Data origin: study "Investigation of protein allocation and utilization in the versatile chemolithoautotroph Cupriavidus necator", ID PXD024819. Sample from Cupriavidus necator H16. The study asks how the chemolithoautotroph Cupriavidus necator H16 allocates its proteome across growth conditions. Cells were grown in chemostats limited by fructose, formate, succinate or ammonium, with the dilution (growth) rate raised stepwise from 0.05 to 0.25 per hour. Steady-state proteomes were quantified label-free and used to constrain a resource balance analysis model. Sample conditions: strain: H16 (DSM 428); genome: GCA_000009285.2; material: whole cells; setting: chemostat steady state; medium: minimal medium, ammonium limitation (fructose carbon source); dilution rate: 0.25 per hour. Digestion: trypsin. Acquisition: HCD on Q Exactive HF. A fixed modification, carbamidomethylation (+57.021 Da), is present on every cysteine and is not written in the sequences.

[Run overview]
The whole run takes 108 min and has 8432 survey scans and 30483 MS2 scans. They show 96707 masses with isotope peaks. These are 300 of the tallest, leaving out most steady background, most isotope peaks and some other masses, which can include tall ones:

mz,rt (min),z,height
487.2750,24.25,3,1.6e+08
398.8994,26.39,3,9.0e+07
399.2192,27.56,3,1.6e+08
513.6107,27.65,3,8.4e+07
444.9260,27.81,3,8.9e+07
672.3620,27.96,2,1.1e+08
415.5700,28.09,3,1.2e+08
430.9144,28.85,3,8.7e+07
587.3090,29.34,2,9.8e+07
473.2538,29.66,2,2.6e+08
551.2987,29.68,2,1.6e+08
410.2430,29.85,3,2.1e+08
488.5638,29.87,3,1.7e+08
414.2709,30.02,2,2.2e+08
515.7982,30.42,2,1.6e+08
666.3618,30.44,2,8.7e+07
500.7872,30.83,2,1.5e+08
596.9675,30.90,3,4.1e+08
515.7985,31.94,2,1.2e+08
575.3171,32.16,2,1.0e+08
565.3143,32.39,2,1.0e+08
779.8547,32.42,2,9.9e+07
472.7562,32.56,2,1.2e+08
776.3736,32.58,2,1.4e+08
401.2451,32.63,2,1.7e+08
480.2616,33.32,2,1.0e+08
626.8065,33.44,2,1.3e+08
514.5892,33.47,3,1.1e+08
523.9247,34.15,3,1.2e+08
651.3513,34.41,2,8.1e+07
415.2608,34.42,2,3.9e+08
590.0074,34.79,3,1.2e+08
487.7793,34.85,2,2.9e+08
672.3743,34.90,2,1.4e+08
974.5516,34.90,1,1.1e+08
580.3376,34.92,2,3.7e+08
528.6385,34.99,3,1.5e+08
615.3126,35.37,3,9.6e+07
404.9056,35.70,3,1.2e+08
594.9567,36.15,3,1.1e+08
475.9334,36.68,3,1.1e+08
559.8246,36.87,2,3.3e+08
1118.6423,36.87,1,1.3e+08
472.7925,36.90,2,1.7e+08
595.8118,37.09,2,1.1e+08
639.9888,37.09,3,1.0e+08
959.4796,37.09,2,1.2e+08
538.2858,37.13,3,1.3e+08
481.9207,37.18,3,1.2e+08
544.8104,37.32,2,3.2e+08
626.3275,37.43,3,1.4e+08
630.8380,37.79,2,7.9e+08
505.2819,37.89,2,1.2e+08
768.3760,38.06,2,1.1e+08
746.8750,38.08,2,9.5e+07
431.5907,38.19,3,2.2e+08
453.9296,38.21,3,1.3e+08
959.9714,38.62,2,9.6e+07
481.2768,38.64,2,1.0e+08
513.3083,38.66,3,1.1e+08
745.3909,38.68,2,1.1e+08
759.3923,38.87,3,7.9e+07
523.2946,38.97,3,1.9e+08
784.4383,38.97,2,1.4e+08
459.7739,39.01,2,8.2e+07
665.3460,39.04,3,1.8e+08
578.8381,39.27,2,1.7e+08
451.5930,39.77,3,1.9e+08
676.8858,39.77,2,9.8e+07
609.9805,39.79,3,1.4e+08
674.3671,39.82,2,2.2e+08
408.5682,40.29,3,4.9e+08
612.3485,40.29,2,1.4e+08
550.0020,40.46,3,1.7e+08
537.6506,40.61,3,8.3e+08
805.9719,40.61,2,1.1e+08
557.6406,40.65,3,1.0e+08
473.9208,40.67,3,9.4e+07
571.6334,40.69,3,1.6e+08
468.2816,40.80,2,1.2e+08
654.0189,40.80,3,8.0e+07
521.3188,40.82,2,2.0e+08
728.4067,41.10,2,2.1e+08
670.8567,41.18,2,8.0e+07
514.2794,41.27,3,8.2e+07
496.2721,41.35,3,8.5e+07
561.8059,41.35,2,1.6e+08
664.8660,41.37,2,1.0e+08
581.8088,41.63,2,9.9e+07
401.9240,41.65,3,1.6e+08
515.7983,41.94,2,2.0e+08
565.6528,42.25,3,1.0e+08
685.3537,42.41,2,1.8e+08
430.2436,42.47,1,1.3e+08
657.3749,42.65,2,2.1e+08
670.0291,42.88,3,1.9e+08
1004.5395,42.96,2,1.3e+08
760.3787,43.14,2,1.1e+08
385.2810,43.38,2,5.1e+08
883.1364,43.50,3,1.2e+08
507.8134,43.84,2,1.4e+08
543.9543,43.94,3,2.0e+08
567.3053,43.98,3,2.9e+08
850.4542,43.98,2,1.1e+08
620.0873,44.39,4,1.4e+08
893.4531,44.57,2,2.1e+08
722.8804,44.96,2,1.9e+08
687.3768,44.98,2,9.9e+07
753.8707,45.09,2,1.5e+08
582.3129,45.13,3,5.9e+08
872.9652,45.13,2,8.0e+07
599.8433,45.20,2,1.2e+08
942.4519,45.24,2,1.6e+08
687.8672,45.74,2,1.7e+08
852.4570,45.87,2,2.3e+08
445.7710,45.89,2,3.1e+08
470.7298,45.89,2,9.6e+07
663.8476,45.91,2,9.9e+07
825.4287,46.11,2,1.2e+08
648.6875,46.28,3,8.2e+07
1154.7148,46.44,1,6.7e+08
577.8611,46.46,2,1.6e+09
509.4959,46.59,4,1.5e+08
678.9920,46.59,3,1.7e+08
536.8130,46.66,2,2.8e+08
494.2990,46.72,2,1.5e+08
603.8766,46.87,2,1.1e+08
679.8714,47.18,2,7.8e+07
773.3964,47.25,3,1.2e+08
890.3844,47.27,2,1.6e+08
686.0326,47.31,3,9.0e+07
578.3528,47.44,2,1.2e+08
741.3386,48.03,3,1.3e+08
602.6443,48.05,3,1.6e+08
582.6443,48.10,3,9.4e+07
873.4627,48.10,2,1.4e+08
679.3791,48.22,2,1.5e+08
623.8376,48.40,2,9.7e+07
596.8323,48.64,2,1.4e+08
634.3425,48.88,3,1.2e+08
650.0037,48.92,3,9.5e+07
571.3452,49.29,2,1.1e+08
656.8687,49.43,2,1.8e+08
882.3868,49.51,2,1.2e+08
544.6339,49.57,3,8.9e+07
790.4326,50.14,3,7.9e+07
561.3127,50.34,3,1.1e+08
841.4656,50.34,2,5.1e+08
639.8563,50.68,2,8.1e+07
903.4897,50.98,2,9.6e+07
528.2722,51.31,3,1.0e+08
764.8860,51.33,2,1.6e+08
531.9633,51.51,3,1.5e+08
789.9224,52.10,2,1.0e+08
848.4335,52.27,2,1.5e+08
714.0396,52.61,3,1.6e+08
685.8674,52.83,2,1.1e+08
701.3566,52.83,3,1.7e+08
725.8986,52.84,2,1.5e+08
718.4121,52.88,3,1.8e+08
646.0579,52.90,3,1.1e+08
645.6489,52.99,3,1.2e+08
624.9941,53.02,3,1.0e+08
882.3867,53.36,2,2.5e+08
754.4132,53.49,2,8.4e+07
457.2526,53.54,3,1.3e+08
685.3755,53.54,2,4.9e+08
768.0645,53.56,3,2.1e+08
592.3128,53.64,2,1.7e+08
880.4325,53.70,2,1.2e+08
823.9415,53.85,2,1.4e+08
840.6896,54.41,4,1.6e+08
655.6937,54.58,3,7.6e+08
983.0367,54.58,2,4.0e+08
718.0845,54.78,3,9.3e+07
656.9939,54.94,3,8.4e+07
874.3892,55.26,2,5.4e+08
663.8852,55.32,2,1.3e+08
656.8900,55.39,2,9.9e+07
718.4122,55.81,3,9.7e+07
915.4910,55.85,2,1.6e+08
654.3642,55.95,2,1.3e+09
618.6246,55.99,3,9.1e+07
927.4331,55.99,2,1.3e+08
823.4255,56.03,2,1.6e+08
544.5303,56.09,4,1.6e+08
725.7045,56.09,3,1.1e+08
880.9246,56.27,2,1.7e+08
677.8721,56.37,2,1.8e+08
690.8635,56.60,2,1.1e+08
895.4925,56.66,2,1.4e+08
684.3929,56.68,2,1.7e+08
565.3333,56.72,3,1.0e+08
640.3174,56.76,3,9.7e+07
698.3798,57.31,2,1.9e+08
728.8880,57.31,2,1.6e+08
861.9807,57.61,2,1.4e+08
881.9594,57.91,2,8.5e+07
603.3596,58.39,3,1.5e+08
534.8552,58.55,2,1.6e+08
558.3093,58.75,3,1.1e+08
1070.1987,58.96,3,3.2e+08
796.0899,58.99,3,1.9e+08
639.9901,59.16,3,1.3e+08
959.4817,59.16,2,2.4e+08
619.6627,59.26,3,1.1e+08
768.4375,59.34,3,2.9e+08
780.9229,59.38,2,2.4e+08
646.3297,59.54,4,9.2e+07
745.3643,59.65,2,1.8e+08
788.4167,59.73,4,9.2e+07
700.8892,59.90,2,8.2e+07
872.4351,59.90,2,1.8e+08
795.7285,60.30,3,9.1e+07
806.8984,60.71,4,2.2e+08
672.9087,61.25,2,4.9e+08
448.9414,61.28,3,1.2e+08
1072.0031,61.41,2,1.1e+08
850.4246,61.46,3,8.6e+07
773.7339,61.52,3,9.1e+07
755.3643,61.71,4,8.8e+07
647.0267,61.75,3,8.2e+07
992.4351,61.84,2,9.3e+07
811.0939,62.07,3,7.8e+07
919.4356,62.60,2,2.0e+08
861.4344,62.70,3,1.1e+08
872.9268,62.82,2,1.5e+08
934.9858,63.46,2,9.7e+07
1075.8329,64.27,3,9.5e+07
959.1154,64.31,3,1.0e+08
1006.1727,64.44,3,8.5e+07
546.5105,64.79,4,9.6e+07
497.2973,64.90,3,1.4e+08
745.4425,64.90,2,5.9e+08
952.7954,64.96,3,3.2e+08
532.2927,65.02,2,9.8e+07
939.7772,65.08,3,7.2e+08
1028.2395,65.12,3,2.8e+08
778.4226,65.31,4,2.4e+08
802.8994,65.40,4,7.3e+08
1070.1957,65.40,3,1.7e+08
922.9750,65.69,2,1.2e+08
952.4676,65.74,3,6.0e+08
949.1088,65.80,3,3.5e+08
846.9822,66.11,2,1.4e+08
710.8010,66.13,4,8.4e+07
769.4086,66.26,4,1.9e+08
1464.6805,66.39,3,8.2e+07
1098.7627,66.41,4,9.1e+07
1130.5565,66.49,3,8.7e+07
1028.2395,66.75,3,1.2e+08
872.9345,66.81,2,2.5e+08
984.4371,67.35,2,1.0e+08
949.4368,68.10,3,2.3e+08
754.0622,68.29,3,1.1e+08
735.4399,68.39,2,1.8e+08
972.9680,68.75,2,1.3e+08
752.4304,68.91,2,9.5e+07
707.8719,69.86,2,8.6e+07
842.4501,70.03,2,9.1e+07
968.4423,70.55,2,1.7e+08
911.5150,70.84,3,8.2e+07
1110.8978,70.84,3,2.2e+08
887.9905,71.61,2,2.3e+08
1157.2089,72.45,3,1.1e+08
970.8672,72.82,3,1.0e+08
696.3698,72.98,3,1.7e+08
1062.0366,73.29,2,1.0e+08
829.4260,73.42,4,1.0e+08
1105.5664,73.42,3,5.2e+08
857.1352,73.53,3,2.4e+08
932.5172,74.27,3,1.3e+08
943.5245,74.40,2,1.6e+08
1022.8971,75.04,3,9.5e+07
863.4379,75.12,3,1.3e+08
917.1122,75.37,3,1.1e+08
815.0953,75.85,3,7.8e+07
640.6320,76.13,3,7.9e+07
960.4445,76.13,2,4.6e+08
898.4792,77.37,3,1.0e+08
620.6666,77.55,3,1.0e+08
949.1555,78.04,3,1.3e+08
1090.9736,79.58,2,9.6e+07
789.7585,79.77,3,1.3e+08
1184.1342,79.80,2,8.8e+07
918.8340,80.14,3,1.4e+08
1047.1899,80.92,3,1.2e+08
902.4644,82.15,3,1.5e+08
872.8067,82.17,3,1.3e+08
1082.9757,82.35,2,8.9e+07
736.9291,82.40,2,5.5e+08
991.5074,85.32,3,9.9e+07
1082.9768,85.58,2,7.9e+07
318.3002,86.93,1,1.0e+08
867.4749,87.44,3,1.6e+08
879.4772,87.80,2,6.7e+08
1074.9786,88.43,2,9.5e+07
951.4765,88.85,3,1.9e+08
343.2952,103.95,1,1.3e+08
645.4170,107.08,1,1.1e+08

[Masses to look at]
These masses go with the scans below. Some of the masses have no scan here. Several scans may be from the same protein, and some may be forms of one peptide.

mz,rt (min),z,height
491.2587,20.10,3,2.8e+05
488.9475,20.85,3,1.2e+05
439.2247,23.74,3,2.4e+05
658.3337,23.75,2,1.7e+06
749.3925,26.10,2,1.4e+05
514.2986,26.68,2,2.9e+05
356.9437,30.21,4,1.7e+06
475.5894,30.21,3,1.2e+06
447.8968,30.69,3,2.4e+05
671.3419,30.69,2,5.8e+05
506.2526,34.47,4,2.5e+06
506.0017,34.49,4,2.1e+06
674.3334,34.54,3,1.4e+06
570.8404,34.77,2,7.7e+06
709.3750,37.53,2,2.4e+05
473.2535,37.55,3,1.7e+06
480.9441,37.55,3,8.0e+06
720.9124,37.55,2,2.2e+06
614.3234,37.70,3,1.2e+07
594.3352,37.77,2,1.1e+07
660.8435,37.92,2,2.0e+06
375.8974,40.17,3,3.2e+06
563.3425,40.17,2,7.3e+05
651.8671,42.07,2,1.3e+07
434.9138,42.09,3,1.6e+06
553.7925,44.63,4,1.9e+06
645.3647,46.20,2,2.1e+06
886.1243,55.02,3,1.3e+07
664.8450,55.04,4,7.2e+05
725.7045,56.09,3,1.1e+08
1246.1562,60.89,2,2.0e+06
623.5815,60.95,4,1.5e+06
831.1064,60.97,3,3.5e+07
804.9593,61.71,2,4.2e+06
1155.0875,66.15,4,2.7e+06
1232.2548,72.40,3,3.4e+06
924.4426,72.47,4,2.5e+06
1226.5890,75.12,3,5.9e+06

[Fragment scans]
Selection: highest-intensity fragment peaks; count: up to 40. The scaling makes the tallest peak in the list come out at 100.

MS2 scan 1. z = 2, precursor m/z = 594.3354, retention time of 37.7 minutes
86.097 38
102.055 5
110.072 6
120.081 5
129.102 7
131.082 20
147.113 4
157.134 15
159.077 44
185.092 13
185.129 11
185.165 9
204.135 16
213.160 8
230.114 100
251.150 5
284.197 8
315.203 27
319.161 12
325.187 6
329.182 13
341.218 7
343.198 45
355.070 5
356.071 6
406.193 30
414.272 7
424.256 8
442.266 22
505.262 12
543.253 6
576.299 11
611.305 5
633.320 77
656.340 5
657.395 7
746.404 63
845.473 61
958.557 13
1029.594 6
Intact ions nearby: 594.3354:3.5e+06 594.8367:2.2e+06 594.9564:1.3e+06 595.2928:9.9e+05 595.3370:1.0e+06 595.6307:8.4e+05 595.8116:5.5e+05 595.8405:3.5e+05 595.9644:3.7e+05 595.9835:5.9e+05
Fragment ions:
y1 +K 147.113
y2 +G 204.135
y3 +D 319.161
y4 +S 406.193
y5 +V 505.262
y6 +A 576.299
y7 +G 633.320
y8 +L 746.404
y9 +V 845.473
y10 +I 958.557
y11 +A 1029.594
b2 +SA 159.077
b3 +A 230.114
b4 +I 343.198
b5 +V 442.266
y1-18 129.102
b4-18 325.187
b5-18 424.256
a2 131.082
a4 315.203
a5 414.272
internal AI-28 157.134
internal AI 185.129
internal IV-28 185.165
internal IV 213.160
internal AIV 284.197
internal VLGA 341.218
L/I immonium 86.097
Best hit: SAAIVLGAVSDGK [almost certain, 99%]
From: Alanine--tRNA ligase (alaS, Q0K823)

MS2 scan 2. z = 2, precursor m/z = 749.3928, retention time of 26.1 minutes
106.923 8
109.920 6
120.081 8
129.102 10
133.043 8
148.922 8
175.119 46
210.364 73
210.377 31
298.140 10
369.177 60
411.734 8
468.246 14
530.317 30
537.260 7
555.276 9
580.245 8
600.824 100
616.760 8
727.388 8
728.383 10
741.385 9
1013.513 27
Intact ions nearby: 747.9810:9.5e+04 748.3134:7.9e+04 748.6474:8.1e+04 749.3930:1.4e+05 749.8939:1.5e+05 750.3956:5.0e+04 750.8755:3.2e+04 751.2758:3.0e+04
Fragment ions:
y1 +R 175.119
y4 +AQR 530.317
y11^2 600.824
b3 +(+26)-VGD 298.140
b4 +A 369.177
b5 +V 468.246
b6 +S 555.276
y6-17 727.388
y9-17 1013.513
Best hit: (+26)-VGDAVSAQVDAQRR [about even, 40%]
From: Alanine--tRNA ligase (alaS, Q0K823), if the peptide is right

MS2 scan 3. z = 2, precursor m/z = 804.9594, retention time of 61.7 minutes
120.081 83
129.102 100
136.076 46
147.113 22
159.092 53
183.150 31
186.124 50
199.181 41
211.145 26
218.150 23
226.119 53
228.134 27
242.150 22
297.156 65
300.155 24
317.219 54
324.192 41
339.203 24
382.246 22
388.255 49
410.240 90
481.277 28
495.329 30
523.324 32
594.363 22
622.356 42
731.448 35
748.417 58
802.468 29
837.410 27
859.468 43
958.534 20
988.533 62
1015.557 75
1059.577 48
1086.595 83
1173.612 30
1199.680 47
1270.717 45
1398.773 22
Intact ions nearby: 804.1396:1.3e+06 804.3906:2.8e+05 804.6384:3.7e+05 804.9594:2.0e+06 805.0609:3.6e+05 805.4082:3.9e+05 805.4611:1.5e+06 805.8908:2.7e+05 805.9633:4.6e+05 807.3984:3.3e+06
Fragment ions:
y3 +GKI 317.219
y4 +A 388.255
y8 859.468
y9 +V 958.534
y10 +G 1015.557
y11 +A 1086.595
y12 +L 1199.680
y13 +A 1270.717
y14 +Q 1398.773
y15^2 +P 748.417
b2 +LP 211.145
b3 +Q 339.203
b4 +A 410.240
b5 +L 523.324
b6 +A 594.363
a2 183.150
a4 382.246
a5 495.329
internal GK 186.124
internal PQ 226.119
internal AGV 228.134
internal LAG 242.150
internal PQA 297.156
internal PQALA 481.277
W immonium 159.092
Best hit: LPQALAGVGEWVAGKI [almost certain, 99%]
From: Alanine--tRNA ligase (alaS, Q0K823)

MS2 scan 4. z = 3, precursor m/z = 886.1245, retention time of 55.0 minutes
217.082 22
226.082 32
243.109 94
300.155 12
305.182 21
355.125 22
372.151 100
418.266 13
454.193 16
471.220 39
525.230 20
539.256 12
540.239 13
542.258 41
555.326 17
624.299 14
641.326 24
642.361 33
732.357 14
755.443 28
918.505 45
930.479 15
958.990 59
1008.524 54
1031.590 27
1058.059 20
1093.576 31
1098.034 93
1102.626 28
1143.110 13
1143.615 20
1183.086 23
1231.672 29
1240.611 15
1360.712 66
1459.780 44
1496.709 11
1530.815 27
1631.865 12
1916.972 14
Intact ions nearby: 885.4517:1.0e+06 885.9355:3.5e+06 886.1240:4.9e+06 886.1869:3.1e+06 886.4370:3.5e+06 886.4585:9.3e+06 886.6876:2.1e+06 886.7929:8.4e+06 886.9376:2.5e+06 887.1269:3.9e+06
Fragment ions:
y3 +ASK 305.182
y4 +I 418.266
y5 +H 555.326
y6 +S 642.361
y7 +L 755.443
y8 +Y 918.505
y9 +L 1031.590
y10 +A 1102.626
y11 +E 1231.672
y12 +E 1360.712
y13 +V 1459.780
y14 +A 1530.815
y15 +T 1631.865
y18^2 +GGN 930.479
y19 +G 1916.972
y19^2 958.990
y20^2 +V 1008.524
y21^2 +V 1058.059
y22^2 +A 1093.576
y23^2 +V 1143.110
b2 +NQ 243.109
b3 +E 372.151
b4 +V 471.220
b5 +A 542.258
b6 +V 641.326
b2-17 226.082
b3-17 355.125
b4-17 454.193
b5-17 525.230
b6-17 624.299
internal EVA 300.155
y23^2+i 1143.615
Best hit: NQEVAVVGGGNTAVEEALYLSHIASK [almost certain, 99%]
From: Thioredoxin reductase (H16_A0753, Q0KDM0)

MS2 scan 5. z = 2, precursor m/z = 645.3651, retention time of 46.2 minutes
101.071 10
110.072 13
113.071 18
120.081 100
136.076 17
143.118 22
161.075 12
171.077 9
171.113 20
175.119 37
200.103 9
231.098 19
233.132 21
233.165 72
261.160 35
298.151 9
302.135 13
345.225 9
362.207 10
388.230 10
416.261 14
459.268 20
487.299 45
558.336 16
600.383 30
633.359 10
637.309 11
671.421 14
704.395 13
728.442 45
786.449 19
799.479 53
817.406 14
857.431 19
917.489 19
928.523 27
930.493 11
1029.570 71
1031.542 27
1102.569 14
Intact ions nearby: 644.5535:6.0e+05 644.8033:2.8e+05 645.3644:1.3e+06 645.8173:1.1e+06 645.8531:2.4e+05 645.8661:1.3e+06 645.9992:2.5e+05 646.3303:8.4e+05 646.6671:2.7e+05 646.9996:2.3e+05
Fragment ions:
y1 +R 175.119
y3 +AV 345.225
y4 +A 416.261
y5 +A 487.299
y6 +I 600.383
y7 +Q 728.442
y8 +A 799.479
y9 +E 928.523
y10 +T 1029.570
b2 +FL 261.160
b3 +T 362.207
a2 233.165
internal AV-28 143.118
internal AV 171.113
internal AQ 200.103
internal TE 231.098
internal TEA 302.135
Q immonium 101.071
F immonium 120.081
Best hit: FLTEAQIAAAVR [almost certain, 99%]
From: Cell division protein FtsQ (ftsQ, Q0K6M7)

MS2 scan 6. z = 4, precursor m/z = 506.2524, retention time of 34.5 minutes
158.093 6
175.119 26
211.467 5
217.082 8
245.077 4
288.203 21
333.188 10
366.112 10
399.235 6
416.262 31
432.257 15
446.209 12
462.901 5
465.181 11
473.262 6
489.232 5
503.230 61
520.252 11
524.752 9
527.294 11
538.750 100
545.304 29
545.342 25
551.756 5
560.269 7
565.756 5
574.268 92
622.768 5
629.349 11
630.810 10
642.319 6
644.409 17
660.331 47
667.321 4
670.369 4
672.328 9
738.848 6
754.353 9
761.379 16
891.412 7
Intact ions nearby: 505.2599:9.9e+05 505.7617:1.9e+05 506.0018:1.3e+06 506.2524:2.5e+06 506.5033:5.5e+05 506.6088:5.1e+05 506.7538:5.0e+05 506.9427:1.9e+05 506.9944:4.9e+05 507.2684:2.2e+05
Fragment ions:
y1 +R 175.119
y2 +I 288.203
y3 +Q 416.262
y4 +E 545.304
y5 +D 660.331
y6 +T 761.379
b4 520.252
b5 +F 667.321
b6 +S 754.353
b7 +H 891.412
b7^2 446.209
b8^2 +N 503.230
b9^2 +A 538.750
b10^2 +A 574.268
b11^2 +L 630.810
b13^2 +TD 738.848
y1-17 158.093
y3-17 399.235
y4-18 527.294
y5-18 642.319
b10-17^2 565.756
b12-18^2 672.328
internal TD 217.082
internal DE 245.077
Best hit: TRFDFSHNAALTDEQIR as its M+1 isotope [almost certain, 99%]
From: Alanine--tRNA ligase (alaS, Q0K823)

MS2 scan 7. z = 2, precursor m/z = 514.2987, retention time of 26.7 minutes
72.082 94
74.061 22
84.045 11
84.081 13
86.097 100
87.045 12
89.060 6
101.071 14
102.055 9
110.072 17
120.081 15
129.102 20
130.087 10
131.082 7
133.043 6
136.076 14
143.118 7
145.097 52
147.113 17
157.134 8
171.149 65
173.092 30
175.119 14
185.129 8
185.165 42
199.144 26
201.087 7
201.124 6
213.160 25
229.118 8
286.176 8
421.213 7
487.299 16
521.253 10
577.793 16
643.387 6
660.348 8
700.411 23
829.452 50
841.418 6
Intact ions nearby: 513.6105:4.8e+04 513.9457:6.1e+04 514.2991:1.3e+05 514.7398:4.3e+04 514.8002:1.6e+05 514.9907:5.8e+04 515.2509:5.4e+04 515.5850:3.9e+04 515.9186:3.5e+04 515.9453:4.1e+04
Fragment ions:
y1 +R 175.119
y5 487.299
y7 +GV 643.387
y8 +G 700.411
y9 +E 829.452
b2 +VV 199.144
a2 171.149
internal VE-28 201.124
internal VE 229.118
V immonium 72.082
E-18 immonium 84.045
L/I immonium 86.097
E immonium 102.055
Best hit: VVEGGVAAGIR [almost certain, 99%]
From: Alanine--tRNA ligase (alaS, Q0K823)

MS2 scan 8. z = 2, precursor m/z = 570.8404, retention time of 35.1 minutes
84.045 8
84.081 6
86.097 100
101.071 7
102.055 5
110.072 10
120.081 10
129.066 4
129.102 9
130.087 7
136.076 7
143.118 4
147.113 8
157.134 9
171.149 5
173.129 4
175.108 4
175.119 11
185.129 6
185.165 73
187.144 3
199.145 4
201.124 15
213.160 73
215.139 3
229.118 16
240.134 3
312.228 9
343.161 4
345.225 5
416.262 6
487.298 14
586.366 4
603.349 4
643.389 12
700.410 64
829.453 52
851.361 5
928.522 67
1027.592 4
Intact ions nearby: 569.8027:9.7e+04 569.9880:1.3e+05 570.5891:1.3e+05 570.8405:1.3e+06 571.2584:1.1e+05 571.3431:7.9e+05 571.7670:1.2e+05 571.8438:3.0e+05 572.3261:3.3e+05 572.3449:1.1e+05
Compared with scan 7, the neutral mass is about 113.08 Da heavier. Shared peaks include that scan's y1, y5, y7, y8 and y9. Shifted by that mass: that scan's b2 to 312.228 (b3 here).
Fragment ions:
y1 +R 175.119
y3 +GI 345.225
y4 +A 416.262
y5 +A 487.298
y6 +V 586.366
y7 +G 643.389
y8 +G 700.410
y9 +E 829.453
y10 +V 928.522
y11 +V 1027.592
b2 +IV 213.160
b3 +V 312.228
a2 185.165
internal AG-28 101.071
internal AG 129.066
internal VV-28 171.149
internal VV 199.145
internal VE-28 201.124
internal VE 229.118
internal VEGG 343.161
E-18 immonium 84.045
L/I immonium 86.097
E immonium 102.055
Best hit: IVVEGGVAAGIR [almost certain, 99%]
From: Alanine--tRNA ligase (alaS, Q0K823)

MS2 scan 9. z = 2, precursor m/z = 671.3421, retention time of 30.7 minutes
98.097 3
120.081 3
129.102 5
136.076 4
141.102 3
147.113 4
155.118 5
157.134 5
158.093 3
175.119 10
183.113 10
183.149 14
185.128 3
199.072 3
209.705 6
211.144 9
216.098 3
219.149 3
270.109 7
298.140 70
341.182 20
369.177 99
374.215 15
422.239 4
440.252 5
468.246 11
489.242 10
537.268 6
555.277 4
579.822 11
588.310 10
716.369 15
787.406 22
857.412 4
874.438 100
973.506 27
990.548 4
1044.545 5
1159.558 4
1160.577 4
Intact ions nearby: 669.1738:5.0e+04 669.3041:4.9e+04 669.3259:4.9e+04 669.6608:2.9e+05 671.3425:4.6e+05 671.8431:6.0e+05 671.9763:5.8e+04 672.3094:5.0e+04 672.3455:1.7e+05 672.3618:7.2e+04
Fragment ions:
y1 +R 175.119
y3 +AQ 374.215
y4 +D 489.242
y5 +V 588.310
y6 +Q 716.369
y7 +A 787.406
y8 +S 874.438
y9 +V 973.506
y10 +A 1044.545
b2 +(+26)-VG 183.113
b3 +D 298.140
b4 +A 369.177
b5 +V 468.246
b6 +S 555.277
y1-17 158.093
y8-17 857.412
b6-18 537.268
a1 98.097
a2 155.118
a4 341.182
a5 440.252
Best hit: (+26)-VGDAVSAQVDAQR [highly likely, 90%]
From: Alanine--tRNA ligase (alaS, Q0K823)

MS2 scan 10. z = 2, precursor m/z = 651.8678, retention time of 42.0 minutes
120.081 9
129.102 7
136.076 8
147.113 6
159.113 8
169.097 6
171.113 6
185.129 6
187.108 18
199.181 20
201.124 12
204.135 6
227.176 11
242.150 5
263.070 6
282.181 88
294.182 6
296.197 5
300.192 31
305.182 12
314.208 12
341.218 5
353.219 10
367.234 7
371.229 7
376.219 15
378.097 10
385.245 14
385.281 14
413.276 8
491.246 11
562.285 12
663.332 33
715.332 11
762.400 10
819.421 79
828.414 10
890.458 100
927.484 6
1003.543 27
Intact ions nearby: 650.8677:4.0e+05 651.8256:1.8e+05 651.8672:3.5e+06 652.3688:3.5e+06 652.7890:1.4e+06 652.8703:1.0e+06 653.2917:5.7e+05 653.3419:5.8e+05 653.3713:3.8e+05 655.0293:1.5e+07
Fragment ions:
y1 +K 147.113
y2 +G 204.135
y3 +T 305.182
y4 +A 376.219
y5 +D 491.246
y6 +A 562.285
y7 +T 663.332
y8 +V 762.400
y9 +G 819.421
y10 +A 890.458
y11 +I 1003.543
b2 +VS 187.108
b3 +L 300.192
b4 +I 413.276
y1-18 129.102
b2-18 169.097
b3-18 282.181
a2 159.113
a4 385.281
internal IA 185.129
internal LI-28 199.181
internal SL 201.124
internal LI 227.176
internal IAG 242.150
internal SLI-18 296.197
internal SLI 314.208
internal IAGV 341.218
internal SLIA 385.245
Best hit: VSLIAGVTADATGK [almost certain, 99%]
From: Alanine--tRNA ligase (alaS, Q0K823)

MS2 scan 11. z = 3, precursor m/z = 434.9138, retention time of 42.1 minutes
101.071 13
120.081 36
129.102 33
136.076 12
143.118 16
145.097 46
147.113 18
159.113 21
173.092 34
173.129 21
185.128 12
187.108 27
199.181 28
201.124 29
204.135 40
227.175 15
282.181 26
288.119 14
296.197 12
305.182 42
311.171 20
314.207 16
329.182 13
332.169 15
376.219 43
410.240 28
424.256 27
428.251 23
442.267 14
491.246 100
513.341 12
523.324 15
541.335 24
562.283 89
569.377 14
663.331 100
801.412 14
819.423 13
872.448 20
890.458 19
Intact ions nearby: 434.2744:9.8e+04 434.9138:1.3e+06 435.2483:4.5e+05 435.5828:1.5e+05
Same neutral mass as scan 10, at another charge and at about the same time. Recurring here: scan 10's y2, y3, y4, y5, y6, y7, y9 and y10.
Fragment ions:
y1 +K 147.113
y2 +G 204.135
y3 +T 305.182
y4 +A 376.219
y5 +D 491.246
y6 +A 562.283
y7 +T 663.331
y7^2 332.169
y9 +GV 819.423
y10 +A 890.458
b2 +VS 187.108
b6 541.335
y1-18 129.102
y9-18 801.412
y10-18 872.448
b3-18 282.181
b6-18 523.324
a2 159.113
a6 513.341
internal TA-28 145.097
internal TA 173.092
internal SL-28 173.129
internal IA 185.128
internal LI-28 199.181
internal SL 201.124
internal LI 227.175
internal TAD 288.119
internal SLI-18 296.197
internal SLI 314.207
internal AGVT 329.182
Best hit: VSLIAGVTADATGK [almost certain, 99%]
From: Alanine--tRNA ligase (alaS, Q0K823)

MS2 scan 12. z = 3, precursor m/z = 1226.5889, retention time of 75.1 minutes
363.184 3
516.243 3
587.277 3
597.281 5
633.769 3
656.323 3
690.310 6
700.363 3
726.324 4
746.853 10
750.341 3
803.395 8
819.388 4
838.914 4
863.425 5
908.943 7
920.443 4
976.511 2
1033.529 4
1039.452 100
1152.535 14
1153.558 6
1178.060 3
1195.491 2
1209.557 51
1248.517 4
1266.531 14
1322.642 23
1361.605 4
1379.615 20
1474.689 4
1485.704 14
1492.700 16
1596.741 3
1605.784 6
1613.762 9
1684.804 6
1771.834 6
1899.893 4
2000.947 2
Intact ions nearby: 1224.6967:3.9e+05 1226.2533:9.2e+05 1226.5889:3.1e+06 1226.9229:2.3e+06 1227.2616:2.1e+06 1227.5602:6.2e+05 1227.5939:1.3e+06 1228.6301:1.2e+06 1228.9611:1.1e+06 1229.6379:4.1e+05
Fragment ions:
y3 +MGR 363.184
y5 +SF 597.281
y6 +E 726.324
y9 +PSE 1039.452
y10 +L 1152.535
y11 +G 1209.557
y12 +L 1322.642
y13 +Y 1485.704
y14 +Q 1613.762
y15 +A 1684.804
y16 +S 1771.834
y18 +GA 1899.893
y19 +T 2000.947
b7 656.323
b8 +Y 819.388
b9 +T 920.443
b11 +CD 1195.491
b12 +A 1266.531
b13 +L 1379.615
b14 +I 1492.700
b15 +I 1605.784
y14-17 1596.741
b12-18 1248.517
b13-18 1361.605
b14-18 1474.689
Best hit: LIGDAGEYTCDALIIATGASAQYLGLPSEESFMGR as its M+1 isotope [almost certain, 99%]
From: Thioredoxin reductase (H16_A0753, Q0KDM0)

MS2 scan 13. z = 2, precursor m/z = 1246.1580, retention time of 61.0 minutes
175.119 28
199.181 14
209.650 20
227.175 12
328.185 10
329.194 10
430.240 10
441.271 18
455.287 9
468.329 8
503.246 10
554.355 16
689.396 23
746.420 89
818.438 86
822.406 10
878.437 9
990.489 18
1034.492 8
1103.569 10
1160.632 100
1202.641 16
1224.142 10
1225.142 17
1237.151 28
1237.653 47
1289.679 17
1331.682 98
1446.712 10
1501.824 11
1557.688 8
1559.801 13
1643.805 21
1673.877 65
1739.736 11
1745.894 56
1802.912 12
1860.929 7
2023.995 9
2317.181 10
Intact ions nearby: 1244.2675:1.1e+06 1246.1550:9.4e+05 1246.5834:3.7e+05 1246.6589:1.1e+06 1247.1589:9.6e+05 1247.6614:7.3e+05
Fragment ions:
y1 +R 175.119
y7 689.396
y8 +E 818.438
y10 +GD 990.489
y11 +L 1103.569
y12 +V 1202.641
y13 +E 1331.682
y14 +D 1446.712
y15 +L 1559.801
y17 +SV 1745.894
y18 +D 1860.929
y19 +Y 2023.995
b4 468.329
b6 +YD 746.420
b10 1160.632
b11 +E 1289.679
b13 +VL 1501.824
b15 +GD 1673.877
b16 +E 1802.912
b22 2317.181
precursor-18^2 1237.151
precursor-17^2 1237.653
internal VLD 328.185
Best hit: VVIRYDSVLDEVLGDESGVTGIR [almost certain, 99%]
From: Thioredoxin reductase (H16_A0753, Q0KDM0)

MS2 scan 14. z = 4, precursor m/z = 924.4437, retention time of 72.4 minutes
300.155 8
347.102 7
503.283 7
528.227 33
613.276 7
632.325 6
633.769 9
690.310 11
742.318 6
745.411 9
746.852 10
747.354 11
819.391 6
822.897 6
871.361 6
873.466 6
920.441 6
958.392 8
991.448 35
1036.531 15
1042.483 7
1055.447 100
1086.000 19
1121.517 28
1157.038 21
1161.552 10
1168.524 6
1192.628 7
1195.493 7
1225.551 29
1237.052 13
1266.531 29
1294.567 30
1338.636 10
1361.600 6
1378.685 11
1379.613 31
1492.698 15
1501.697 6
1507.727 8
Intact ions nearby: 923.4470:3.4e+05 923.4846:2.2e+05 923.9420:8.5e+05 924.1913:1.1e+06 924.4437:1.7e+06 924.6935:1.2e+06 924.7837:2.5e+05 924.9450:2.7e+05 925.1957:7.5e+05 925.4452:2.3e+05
Fragment ions:
y5 613.276
y6 +E 742.318
y7 +E 871.361
y8 +S 958.392
y9 +P 1055.447
y9^2 528.227
y10 +L 1168.524
y11 +G 1225.551
y12 +L 1338.636
y13 +Y 1501.697
b8 819.391
b9 +T 920.441
b11 +CD 1195.493
b12 +A 1266.531
b13 +L 1379.613
b14 +I 1492.698
y9-64 991.448
y11-64 1161.552
b13-18 1361.600
internal DAL 300.155
internal CDA 347.102
Best hit: LIGDAGEYTCDALIIATGASAQYLGLPSEESFM(ox)GR as its M+2 isotope [highly likely, 90%]
From: Thioredoxin reductase (H16_A0753, Q0KDM0)

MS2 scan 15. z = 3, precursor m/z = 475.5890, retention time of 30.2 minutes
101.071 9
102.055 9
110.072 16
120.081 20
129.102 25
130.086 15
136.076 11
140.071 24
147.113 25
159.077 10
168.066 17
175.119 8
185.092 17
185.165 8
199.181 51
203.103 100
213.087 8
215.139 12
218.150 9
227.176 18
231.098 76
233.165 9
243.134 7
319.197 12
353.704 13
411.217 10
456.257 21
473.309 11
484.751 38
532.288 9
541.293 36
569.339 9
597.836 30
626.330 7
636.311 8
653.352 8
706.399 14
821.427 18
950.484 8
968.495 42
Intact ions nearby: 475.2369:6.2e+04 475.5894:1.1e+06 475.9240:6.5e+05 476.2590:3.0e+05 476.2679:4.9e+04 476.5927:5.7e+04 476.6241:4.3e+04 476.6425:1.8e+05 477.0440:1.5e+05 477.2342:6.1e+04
Fragment ions:
y1 +K 147.113
y2 +A 218.150
y3 +T 319.197
y4 +H 456.257
y5 +I 569.339
y6 +H 706.399
y6^2 353.704
y7 +D 821.427
y7^2 411.217
y8 +F 968.495
y8^2 484.751
y9^2 +I 541.293
y10^2 +I 597.836
b2 +TE 231.098
y1-18 129.102
y1-17 130.086
y8-18 950.484
y9-18^2 532.288
y11-18^2 653.352
b2-18 213.087
a2 203.103
internal II-28 199.181
internal EI-28 215.139
internal II 227.176
internal EI 243.134
E immonium 102.055
H immonium 110.072
F immonium 120.081
Best hit: TEIIFDHIHTAK [almost certain, 99%]
From: Thioredoxin reductase (H16_A0753, Q0KDM0)

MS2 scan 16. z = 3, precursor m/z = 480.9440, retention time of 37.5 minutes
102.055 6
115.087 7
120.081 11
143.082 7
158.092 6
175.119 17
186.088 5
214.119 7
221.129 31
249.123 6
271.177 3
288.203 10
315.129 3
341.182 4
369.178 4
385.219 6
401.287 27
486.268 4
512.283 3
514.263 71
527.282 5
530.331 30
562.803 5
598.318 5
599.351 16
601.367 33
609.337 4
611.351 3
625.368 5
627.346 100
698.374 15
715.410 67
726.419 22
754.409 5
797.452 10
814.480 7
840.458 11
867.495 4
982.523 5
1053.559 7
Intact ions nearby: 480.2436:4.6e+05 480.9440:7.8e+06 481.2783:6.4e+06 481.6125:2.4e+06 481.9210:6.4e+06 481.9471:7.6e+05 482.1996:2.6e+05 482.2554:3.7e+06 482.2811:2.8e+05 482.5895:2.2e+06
Fragment ions:
y1 +R 175.119
y2 +L 288.203
y3 +I 401.287
y4 +E 530.331
y5 +A 601.367
y6 +N 715.410
y7 +V 814.480
b3 +RVE 385.219
b4 +E 514.263
b5 +I 627.346
b6 +V 726.419
b7 +N 840.458
y1-17 158.092
y2-17 271.177
y7-17 797.452
b2-17^2 120.081
b4-17^2 249.123
b5-18 609.337
a4 486.268
a5 599.351
internal NA 186.088
internal VN 214.119
internal NAE 315.129
E immonium 102.055
Best hit: RVEEIVNAEILR [almost certain, 99%]
From: Alanine--tRNA ligase (alaS, Q0K823)
Apparently also in the isolation window: TFAAADLELHEVK (3+, m/z 481.92): y4 512.283, y5 625.368, y6 754.409, y7 867.495, y8 982.523, y9 1053.559

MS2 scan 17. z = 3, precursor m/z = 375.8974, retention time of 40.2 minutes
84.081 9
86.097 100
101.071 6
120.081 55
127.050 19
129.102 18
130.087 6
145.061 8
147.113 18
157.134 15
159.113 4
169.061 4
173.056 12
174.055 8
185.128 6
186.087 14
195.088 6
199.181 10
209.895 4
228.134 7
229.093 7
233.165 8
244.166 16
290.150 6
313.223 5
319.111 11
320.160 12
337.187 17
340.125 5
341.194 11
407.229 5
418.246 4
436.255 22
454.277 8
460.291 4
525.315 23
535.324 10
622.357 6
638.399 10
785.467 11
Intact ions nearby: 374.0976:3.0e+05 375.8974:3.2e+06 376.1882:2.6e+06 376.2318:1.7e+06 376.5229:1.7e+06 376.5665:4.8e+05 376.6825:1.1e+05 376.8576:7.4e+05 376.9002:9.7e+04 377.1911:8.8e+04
Fragment ions:
y1 +K 147.113
y3 +GH 341.194
y4 +I 454.277
y5 +A 525.315
y6 +I 638.399
y7 +F 785.467
b2 +LA 185.128
y1-18 129.102
y1-17 130.087
a2 157.134
internal GH 195.088
internal AGV 228.134
K-17 immonium 84.081
L/I immonium 86.097
F immonium 120.081
Best hit: LAGVFIAIGHK [almost certain, 99%]
From: Thioredoxin reductase (H16_A0753, Q0KDM0)

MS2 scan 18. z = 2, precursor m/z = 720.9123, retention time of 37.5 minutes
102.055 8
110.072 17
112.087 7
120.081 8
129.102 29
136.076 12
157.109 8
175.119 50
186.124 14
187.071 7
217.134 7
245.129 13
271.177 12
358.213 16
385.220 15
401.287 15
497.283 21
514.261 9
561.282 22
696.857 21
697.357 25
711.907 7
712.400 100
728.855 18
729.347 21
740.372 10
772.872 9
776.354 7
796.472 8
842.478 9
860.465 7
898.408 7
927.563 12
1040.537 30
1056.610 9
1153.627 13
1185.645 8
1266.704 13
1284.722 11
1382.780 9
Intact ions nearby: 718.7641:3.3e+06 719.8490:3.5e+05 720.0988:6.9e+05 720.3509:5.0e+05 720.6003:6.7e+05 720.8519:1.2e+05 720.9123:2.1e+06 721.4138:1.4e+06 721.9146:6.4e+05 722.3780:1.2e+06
Same neutral mass as scan 16, in a different charge state and at about the same time. Recurring here: that scan's b3, b4, y1 and y3.
Fragment ions:
y1 +R 175.119
y3 +IL 401.287
y6^2 +NAE 358.213
y8 +IV 927.563
y9 +E 1056.610
y10 +E 1185.645
y11 +V 1284.722
b3 +RVE 385.220
b4 +E 514.261
b9 1040.537
b10 +I 1153.627
b11 +L 1266.704
y1-18 157.109
y2-17 271.177
y7-18 796.472
precursor-18^2 711.907
precursor-17^2 712.400
E immonium 102.055
R-17 immonium 112.087
Best hit: RVEEIVNAEILR [almost certain, 99%]
From: Alanine--tRNA ligase (alaS, Q0K823)

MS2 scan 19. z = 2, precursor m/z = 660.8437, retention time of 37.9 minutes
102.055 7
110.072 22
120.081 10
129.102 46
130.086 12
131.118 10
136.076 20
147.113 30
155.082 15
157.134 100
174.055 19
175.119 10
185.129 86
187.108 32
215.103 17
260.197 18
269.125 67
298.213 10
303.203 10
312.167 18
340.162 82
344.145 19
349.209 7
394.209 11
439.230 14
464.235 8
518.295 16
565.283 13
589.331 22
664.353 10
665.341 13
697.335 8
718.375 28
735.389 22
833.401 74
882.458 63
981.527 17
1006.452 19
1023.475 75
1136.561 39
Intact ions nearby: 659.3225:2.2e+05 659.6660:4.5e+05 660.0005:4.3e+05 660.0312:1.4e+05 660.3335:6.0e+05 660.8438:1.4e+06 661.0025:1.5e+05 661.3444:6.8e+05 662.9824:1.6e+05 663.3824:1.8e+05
Fragment ions:
y1 +K 147.113
y3 +TT 349.209
y4 +D 464.235
y5 +T 565.283
y6 +V 664.353
y7 +A 735.389
y8 +F 882.458
y9 +V 981.527
b2 +(+26)-AG 155.082
b3 +N 269.125
b4 +A 340.162
b5 +V 439.230
y1-18 129.102
y1-17 130.086
a4 312.167
F immonium 120.081
Best hit: (+26)-AGNAVFAVTDTTK [highly likely, 90%]
From: Alanine--tRNA ligase (alaS, Q0K823)

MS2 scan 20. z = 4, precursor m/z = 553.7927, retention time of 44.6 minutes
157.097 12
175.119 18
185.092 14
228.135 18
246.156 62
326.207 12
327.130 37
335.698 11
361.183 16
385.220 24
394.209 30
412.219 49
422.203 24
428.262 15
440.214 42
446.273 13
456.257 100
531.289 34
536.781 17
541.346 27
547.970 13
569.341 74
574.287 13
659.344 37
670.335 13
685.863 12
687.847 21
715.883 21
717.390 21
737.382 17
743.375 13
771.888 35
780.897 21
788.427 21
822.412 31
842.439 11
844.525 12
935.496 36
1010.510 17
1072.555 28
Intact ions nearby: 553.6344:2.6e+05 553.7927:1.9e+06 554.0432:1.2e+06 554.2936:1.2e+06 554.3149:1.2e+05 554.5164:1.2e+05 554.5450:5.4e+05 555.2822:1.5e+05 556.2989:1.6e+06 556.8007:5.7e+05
Fragment ions:
y1 +R 175.119
y2 +A 246.156
y3 +D 361.183
y5 +GL 531.289
y6 +Q 659.344
y8 +YL 935.496
y9 +H 1072.555
y9^2 536.781
y12^2 +NAL 685.863
y13^2 +D 743.375
y14^2 +G 771.888
y15^2 +T 822.412
b3 +RVE 385.220
b4 +A 456.257
b5 +I 569.341
b6^2 +T 335.698
b8 +GD 842.439
a4 428.262
a5 541.346
Best hit: RVEAITGDNALHYLQGLDAR [almost certain, 99%]
From: Alanine--tRNA ligase (alaS, Q0K823)

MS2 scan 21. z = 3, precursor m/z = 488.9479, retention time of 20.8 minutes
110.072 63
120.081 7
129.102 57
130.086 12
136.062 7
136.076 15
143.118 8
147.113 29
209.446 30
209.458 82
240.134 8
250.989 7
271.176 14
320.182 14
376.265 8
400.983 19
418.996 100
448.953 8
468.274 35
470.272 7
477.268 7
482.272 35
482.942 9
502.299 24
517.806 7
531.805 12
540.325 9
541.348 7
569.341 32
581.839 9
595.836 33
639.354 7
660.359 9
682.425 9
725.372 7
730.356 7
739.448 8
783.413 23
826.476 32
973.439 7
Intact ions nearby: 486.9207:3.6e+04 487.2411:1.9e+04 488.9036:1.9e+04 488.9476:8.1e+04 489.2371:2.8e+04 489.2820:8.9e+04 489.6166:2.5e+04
Fragment ions:
y1 +K 147.113
y4 +VQQ 502.299
y5 +H 639.354
y5^2 320.182
y7 +GS 783.413
b4 470.272
b5 +V 569.341
b6 +L 682.425
b7 +G 739.448
b8 +S 826.476
b9^2 +H 482.272
b10^2 +V 531.805
b11^2 +Q 595.836
y1-18 129.102
y1-17 130.086
a5 541.348
precursor-18^3 482.942
H immonium 110.072
Best hit: ALREVLGSHVQQK [almost certain, 99%]
From: Alanine--tRNA ligase (alaS, Q0K823)

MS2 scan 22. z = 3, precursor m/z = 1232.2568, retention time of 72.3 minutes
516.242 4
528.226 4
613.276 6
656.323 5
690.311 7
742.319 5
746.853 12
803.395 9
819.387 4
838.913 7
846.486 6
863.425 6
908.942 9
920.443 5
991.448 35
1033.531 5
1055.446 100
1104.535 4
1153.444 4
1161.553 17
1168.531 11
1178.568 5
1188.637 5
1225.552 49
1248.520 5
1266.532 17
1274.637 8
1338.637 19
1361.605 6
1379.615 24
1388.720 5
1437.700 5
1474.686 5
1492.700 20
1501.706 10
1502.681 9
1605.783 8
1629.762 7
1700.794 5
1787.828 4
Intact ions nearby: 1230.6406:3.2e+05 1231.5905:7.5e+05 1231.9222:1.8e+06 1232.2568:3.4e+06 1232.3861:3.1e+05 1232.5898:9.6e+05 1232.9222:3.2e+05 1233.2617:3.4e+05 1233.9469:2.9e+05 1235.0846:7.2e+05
Fragment ions:
y5 613.276
y6 +E 742.319
y9 +PSE 1055.446
y9^2 528.226
y10 +L 1168.531
y11 +G 1225.552
y12 +L 1338.637
y13 +Y 1501.706
y14 +Q 1629.762
y15 +A 1700.794
y16 +S 1787.828
b7 656.323
b8 +Y 819.387
b9 +T 920.443
b12 +CDA 1266.532
b13 +L 1379.615
b14 +I 1492.700
b15 +I 1605.783
y9-64 991.448
y10-64 1104.535
y11-64 1161.553
y12-64 1274.637
y13-64 1437.700
b12-18 1248.520
b13-18 1361.605
b14-18 1474.686
Best hit: LIGDAGEYTCDALIIATGASAQYLGLPSEESFM(ox)GR as its M+2 isotope [almost certain, 99%]
From: Thioredoxin reductase (H16_A0753, Q0KDM0)

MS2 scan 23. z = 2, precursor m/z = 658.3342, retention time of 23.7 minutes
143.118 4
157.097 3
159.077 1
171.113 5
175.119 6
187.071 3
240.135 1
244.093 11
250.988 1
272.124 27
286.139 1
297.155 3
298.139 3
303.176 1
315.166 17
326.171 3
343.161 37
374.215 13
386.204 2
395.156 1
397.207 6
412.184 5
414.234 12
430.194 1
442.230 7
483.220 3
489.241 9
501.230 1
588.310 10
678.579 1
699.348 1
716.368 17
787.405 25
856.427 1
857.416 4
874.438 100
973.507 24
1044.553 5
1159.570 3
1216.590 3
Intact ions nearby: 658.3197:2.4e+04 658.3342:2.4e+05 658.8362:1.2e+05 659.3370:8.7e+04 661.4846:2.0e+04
Compared with scan 9, this peptide measures about 26.02 Da lighter. The peaks in common include scan 9's y3, y4, y5, y6, y7, y8, y9 and y10. Moved by the same mass: that scan's b2 to 157.097, b3 to 272.124, b4 to 343.161, b5 to 442.230.
Fragment ions:
y1 +R 175.119
y2 +Q 303.176
y3 +A 374.215
y4 +D 489.241
y5 +V 588.310
y6 +Q 716.368
y7 +A 787.405
y8 +S 874.438
y9 +V 973.507
y10 +A 1044.553
y11 +D 1159.570
y12 +G 1216.590
b2 +VG 157.097
b3 +D 272.124
b4 +A 343.161
b5 +V 442.230
y6-17 699.348
y8-18 856.427
y8-17 857.416
a4 315.166
a5 414.234
internal AV-28 143.118
internal SA 159.077
internal AV 171.113
internal DA 187.071
internal GDA 244.093
internal DAV 286.139
internal VSAQ 386.204
Best hit: VGDAVSAQVDAQR [almost certain, 99%]
From: Alanine--tRNA ligase (alaS, Q0K823)

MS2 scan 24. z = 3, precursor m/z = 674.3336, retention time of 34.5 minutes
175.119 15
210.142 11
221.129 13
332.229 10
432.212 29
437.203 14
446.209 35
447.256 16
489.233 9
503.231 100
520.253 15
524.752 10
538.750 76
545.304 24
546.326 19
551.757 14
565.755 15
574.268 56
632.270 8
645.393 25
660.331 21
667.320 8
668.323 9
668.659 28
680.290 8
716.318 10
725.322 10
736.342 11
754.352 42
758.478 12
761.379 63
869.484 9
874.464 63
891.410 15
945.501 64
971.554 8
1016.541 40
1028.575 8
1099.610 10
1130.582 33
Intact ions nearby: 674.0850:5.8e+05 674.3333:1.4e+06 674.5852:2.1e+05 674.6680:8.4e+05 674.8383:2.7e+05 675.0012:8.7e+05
Fragment ions:
y1 +R 175.119
y4 +EQI 545.304
y5 +D 660.331
y6 +T 761.379
y7 +L 874.464
y8 +A 945.501
y9 +A 1016.541
y10 +N 1130.582
b4 520.253
b5 +F 667.320
b6 +S 754.352
b7 +H 891.410
b7^2 446.209
b8^2 +N 503.231
b9^2 +A 538.750
b10^2 +A 574.268
b6-18 736.342
b7-18^2 437.203
b10-17^2 565.755
precursor-18^3 668.323
precursor-17^3 668.659
Best hit: TRFDFSHNAALTDEQIR [almost certain, 99%]
From: Alanine--tRNA ligase (alaS, Q0K823)

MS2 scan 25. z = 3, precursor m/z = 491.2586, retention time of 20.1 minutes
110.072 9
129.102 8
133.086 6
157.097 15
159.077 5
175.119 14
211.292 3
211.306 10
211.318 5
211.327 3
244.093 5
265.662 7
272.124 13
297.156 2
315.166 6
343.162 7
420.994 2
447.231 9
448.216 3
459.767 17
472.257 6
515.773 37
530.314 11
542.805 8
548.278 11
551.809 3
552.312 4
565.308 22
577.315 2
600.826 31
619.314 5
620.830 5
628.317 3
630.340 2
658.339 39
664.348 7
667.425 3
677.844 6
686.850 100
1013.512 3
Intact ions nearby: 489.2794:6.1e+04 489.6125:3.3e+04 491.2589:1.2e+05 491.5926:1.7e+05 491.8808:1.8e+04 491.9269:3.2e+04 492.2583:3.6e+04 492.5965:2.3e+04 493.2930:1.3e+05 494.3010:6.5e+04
Against scan 23, this peptide measures about 156.10 Da heavier. Recurring here: that scan's b2, b3, b4 and y1. Shifted by that mass: scan 23's y3 to 530.314 (y4 here).
Fragment ions:
y1 +R 175.119
y4 +AQR 530.314
y4^2 265.662
y8^2 472.257
y9^2 +S 515.773
y10^2 +V 565.308
y11^2 +A 600.826
y12^2 +D 658.339
y13^2 +G 686.850
b2 +VG 157.097
b3 +D 272.124
b4 +A 343.162
y5-17 628.317
y9-17 1013.512
y13-18^2 677.844
a2 129.102
a4 315.166
internal SA 159.077
internal GDA 244.093
Best hit: VGDAVSAQVDAQRR [almost certain, 99%]
From: Alanine--tRNA ligase (alaS, Q0K823)

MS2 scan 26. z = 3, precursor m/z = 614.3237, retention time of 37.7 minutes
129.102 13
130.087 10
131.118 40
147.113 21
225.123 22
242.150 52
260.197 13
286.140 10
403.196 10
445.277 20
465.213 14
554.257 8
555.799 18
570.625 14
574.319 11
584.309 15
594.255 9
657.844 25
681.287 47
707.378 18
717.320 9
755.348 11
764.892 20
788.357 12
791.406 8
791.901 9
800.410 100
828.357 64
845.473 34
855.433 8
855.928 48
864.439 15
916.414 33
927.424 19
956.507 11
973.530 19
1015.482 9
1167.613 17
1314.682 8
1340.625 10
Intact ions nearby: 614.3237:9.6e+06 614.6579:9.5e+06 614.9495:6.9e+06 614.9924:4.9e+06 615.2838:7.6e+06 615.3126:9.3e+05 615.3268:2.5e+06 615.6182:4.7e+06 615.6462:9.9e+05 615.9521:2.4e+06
Fragment ions:
y1 +K 147.113
y2 +L 260.197
y5 +GGA 445.277
y6 +E 574.319
y9 +GTL 845.473
y10 +Q 973.530
y11^2 +H 555.799
y12 +G 1167.613
y12^2 584.309
y13 +F 1314.682
y13^2 657.844
y14^2 +V 707.378
y15^2 +D 764.892
y16^2 +A 800.410
y17^2 +Q 864.439
b2 +IQ 242.150
y1-18 129.102
y1-17 130.087
y10-17 956.507
y16-18^2 791.406
y16-17^2 791.901
y17-18^2 855.433
y17-17^2 855.928
b2-17 225.123
internal ADV 286.140
Best hit: IQADVFGHQGTLEGGALK [almost certain, 99%]
From: Alanine--tRNA ligase (alaS, Q0K823)

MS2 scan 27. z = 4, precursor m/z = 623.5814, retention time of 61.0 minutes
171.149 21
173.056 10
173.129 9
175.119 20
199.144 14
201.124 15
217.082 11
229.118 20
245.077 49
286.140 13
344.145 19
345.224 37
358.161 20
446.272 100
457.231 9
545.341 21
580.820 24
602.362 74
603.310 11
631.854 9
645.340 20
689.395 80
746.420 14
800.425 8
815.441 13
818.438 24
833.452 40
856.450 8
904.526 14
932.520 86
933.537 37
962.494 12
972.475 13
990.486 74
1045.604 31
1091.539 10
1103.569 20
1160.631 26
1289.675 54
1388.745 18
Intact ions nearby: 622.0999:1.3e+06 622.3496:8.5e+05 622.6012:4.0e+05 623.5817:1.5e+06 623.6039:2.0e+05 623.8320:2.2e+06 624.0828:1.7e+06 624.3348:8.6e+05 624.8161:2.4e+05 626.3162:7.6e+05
The same neutral mass as scan 13, in a different charge state and at about the same time. The peaks in common include that scan's b6, b10, b11, y1, y7, y8, y10 and y11.
Fragment ions:
y1 +R 175.119
y3 +GI 345.224
y4 +T 446.272
y5 +V 545.341
y6 +G 602.362
y7 +S 689.395
y8 +E 818.438
y10 +GD 990.486
y11 +L 1103.569
b2 +VV 199.144
b6 746.420
b7 +S 833.452
b8 +V 932.520
b9 +L 1045.604
b10 +D 1160.631
b10^2 580.820
b11 +E 1289.675
b11^2 645.340
b12 +V 1388.745
y8-18 800.425
y10-18 972.475
b7-18 815.441
a2 171.149
a8 904.526
internal GD 173.056
internal VT-28 173.129
internal VT 201.124
internal ES 217.082
internal LD 229.118
internal DE 245.077
internal LGD 286.140
internal DEV 344.145
internal LDE 358.161
internal VLDE 457.231
Best hit: VVIRYDSVLDEVLGDESGVTGIR [almost certain, 99%]
From: Thioredoxin reductase (H16_A0753, Q0KDM0)

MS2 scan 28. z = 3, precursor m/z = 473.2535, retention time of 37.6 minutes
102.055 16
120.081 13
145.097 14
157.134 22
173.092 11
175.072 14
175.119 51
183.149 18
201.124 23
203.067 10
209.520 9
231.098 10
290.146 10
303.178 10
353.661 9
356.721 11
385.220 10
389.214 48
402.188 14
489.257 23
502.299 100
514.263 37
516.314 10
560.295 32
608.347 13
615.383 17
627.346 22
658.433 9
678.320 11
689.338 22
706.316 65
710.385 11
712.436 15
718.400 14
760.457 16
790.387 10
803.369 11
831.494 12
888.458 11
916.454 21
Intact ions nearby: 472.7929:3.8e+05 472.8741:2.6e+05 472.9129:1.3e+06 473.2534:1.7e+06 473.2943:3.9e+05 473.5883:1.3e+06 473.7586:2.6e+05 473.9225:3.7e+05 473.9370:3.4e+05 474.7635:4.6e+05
Fragment ions:
y1 +R 175.119
y2 +D 290.146
y3 +V 389.214
y4 +L 502.299
y5 +I 615.383
y6 +P 712.436
y6^2 356.721
y10^2 608.347
b2 +DS 203.067
b6 706.316
b6^2 353.661
b7 +P 803.369
b7^2 402.188
b8 +I 916.454
a2 175.072
a6 678.320
a8 888.458
E immonium 102.055
F immonium 120.081
Best hit: DSFRAEPILVDR [almost certain, 99%]
From: Thioredoxin reductase (H16_A0753, Q0KDM0)

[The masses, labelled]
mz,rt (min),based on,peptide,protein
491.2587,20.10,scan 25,VGDAVSAQVDAQRR,alaS
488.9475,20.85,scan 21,ALREVLGSHVQQK,alaS
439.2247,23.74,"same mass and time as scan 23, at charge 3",VGDAVSAQVDAQR,alaS
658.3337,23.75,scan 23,VGDAVSAQVDAQR,alaS
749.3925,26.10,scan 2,(+26)-VGDAVSAQVDAQRR (only a guess),"alaS, if the peptide is right"
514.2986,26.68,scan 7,VVEGGVAAGIR,alaS
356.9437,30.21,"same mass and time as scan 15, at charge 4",TEIIFDHIHTAK,Thioredoxin reductase (Q0KDM0)
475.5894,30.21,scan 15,TEIIFDHIHTAK,Thioredoxin reductase (Q0KDM0)
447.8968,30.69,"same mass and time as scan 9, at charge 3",(+26)-VGDAVSAQVDAQR,alaS
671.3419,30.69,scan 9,(+26)-VGDAVSAQVDAQR,alaS
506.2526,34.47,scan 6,TRFDFSHNAALTDEQIR as its M+1 isotope,alaS
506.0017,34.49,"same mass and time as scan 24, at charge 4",TRFDFSHNAALTDEQIR,alaS
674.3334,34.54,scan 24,TRFDFSHNAALTDEQIR,alaS
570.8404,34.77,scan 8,IVVEGGVAAGIR,alaS
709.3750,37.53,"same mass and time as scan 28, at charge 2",DSFRAEPILVDR,Thioredoxin reductase (Q0KDM0)
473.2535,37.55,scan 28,DSFRAEPILVDR,Thioredoxin reductase (Q0KDM0)
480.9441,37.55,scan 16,RVEEIVNAEILR,alaS
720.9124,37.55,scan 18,RVEEIVNAEILR,alaS
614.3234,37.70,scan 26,IQADVFGHQGTLEGGALK,alaS
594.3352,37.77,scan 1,SAAIVLGAVSDGK,alaS
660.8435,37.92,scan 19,(+26)-AGNAVFAVTDTTK,alaS
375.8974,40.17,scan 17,LAGVFIAIGHK,Thioredoxin reductase (Q0KDM0)
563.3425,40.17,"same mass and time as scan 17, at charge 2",LAGVFIAIGHK,Thioredoxin reductase (Q0KDM0)
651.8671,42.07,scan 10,VSLIAGVTADATGK,alaS
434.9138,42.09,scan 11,VSLIAGVTADATGK,alaS
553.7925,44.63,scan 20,RVEAITGDNALHYLQGLDAR,alaS
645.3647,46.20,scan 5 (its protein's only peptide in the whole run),FLTEAQIAAAVR,ftsQ (rests on one peptide)
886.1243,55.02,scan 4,NQEVAVVGGGNTAVEEALYLSHIASK,Thioredoxin reductase (Q0KDM0)
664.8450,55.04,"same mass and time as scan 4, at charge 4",NQEVAVVGGGNTAVEEALYLSHIASK,Thioredoxin reductase (Q0KDM0)
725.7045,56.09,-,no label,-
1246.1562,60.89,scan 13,VVIRYDSVLDEVLGDESGVTGIR,Thioredoxin reductase (Q0KDM0)
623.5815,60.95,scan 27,VVIRYDSVLDEVLGDESGVTGIR,Thioredoxin reductase (Q0KDM0)
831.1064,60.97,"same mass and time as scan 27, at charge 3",VVIRYDSVLDEVLGDESGVTGIR,Thioredoxin reductase (Q0KDM0)
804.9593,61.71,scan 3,LPQALAGVGEWVAGKI,alaS
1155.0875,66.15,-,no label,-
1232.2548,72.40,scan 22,LIGDAGEYTCDALIIATGASAQYLGLPSEESFM(ox)GR as its M+2 isotope,Thioredoxin reductase (Q0KDM0)
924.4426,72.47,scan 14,LIGDAGEYTCDALIIATGASAQYLGLPSEESFM(ox)GR as its M+2 isotope,Thioredoxin reductase (Q0KDM0)
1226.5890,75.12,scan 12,LIGDAGEYTCDALIIATGASAQYLGLPSEESFMGR as its M+1 isotope,Thioredoxin reductase (Q0KDM0)

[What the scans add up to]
- Scans 1, 3, 6, 7, 8, 9, 10, 11, 16, 18, 19, 20, 21, 23, 24, 25 and 26: 13 peptides of Alanine--tRNA ligase (alaS, Q0K823). These scans cover residues 513-557, 573-585, 594-622, 681-712, 798-824 and 859-874 of its 874 residues. Scan 2 may belong here too.
- Scans 4, 12, 13, 14, 15, 17, 22, 27 and 28: 6 peptides of Thioredoxin reductase (H16_A0753, Q0KDM0). These scans cover residues 85-96, 110-144, 159-184, 192-203, 213-235 and 249-259 of its 330 residues.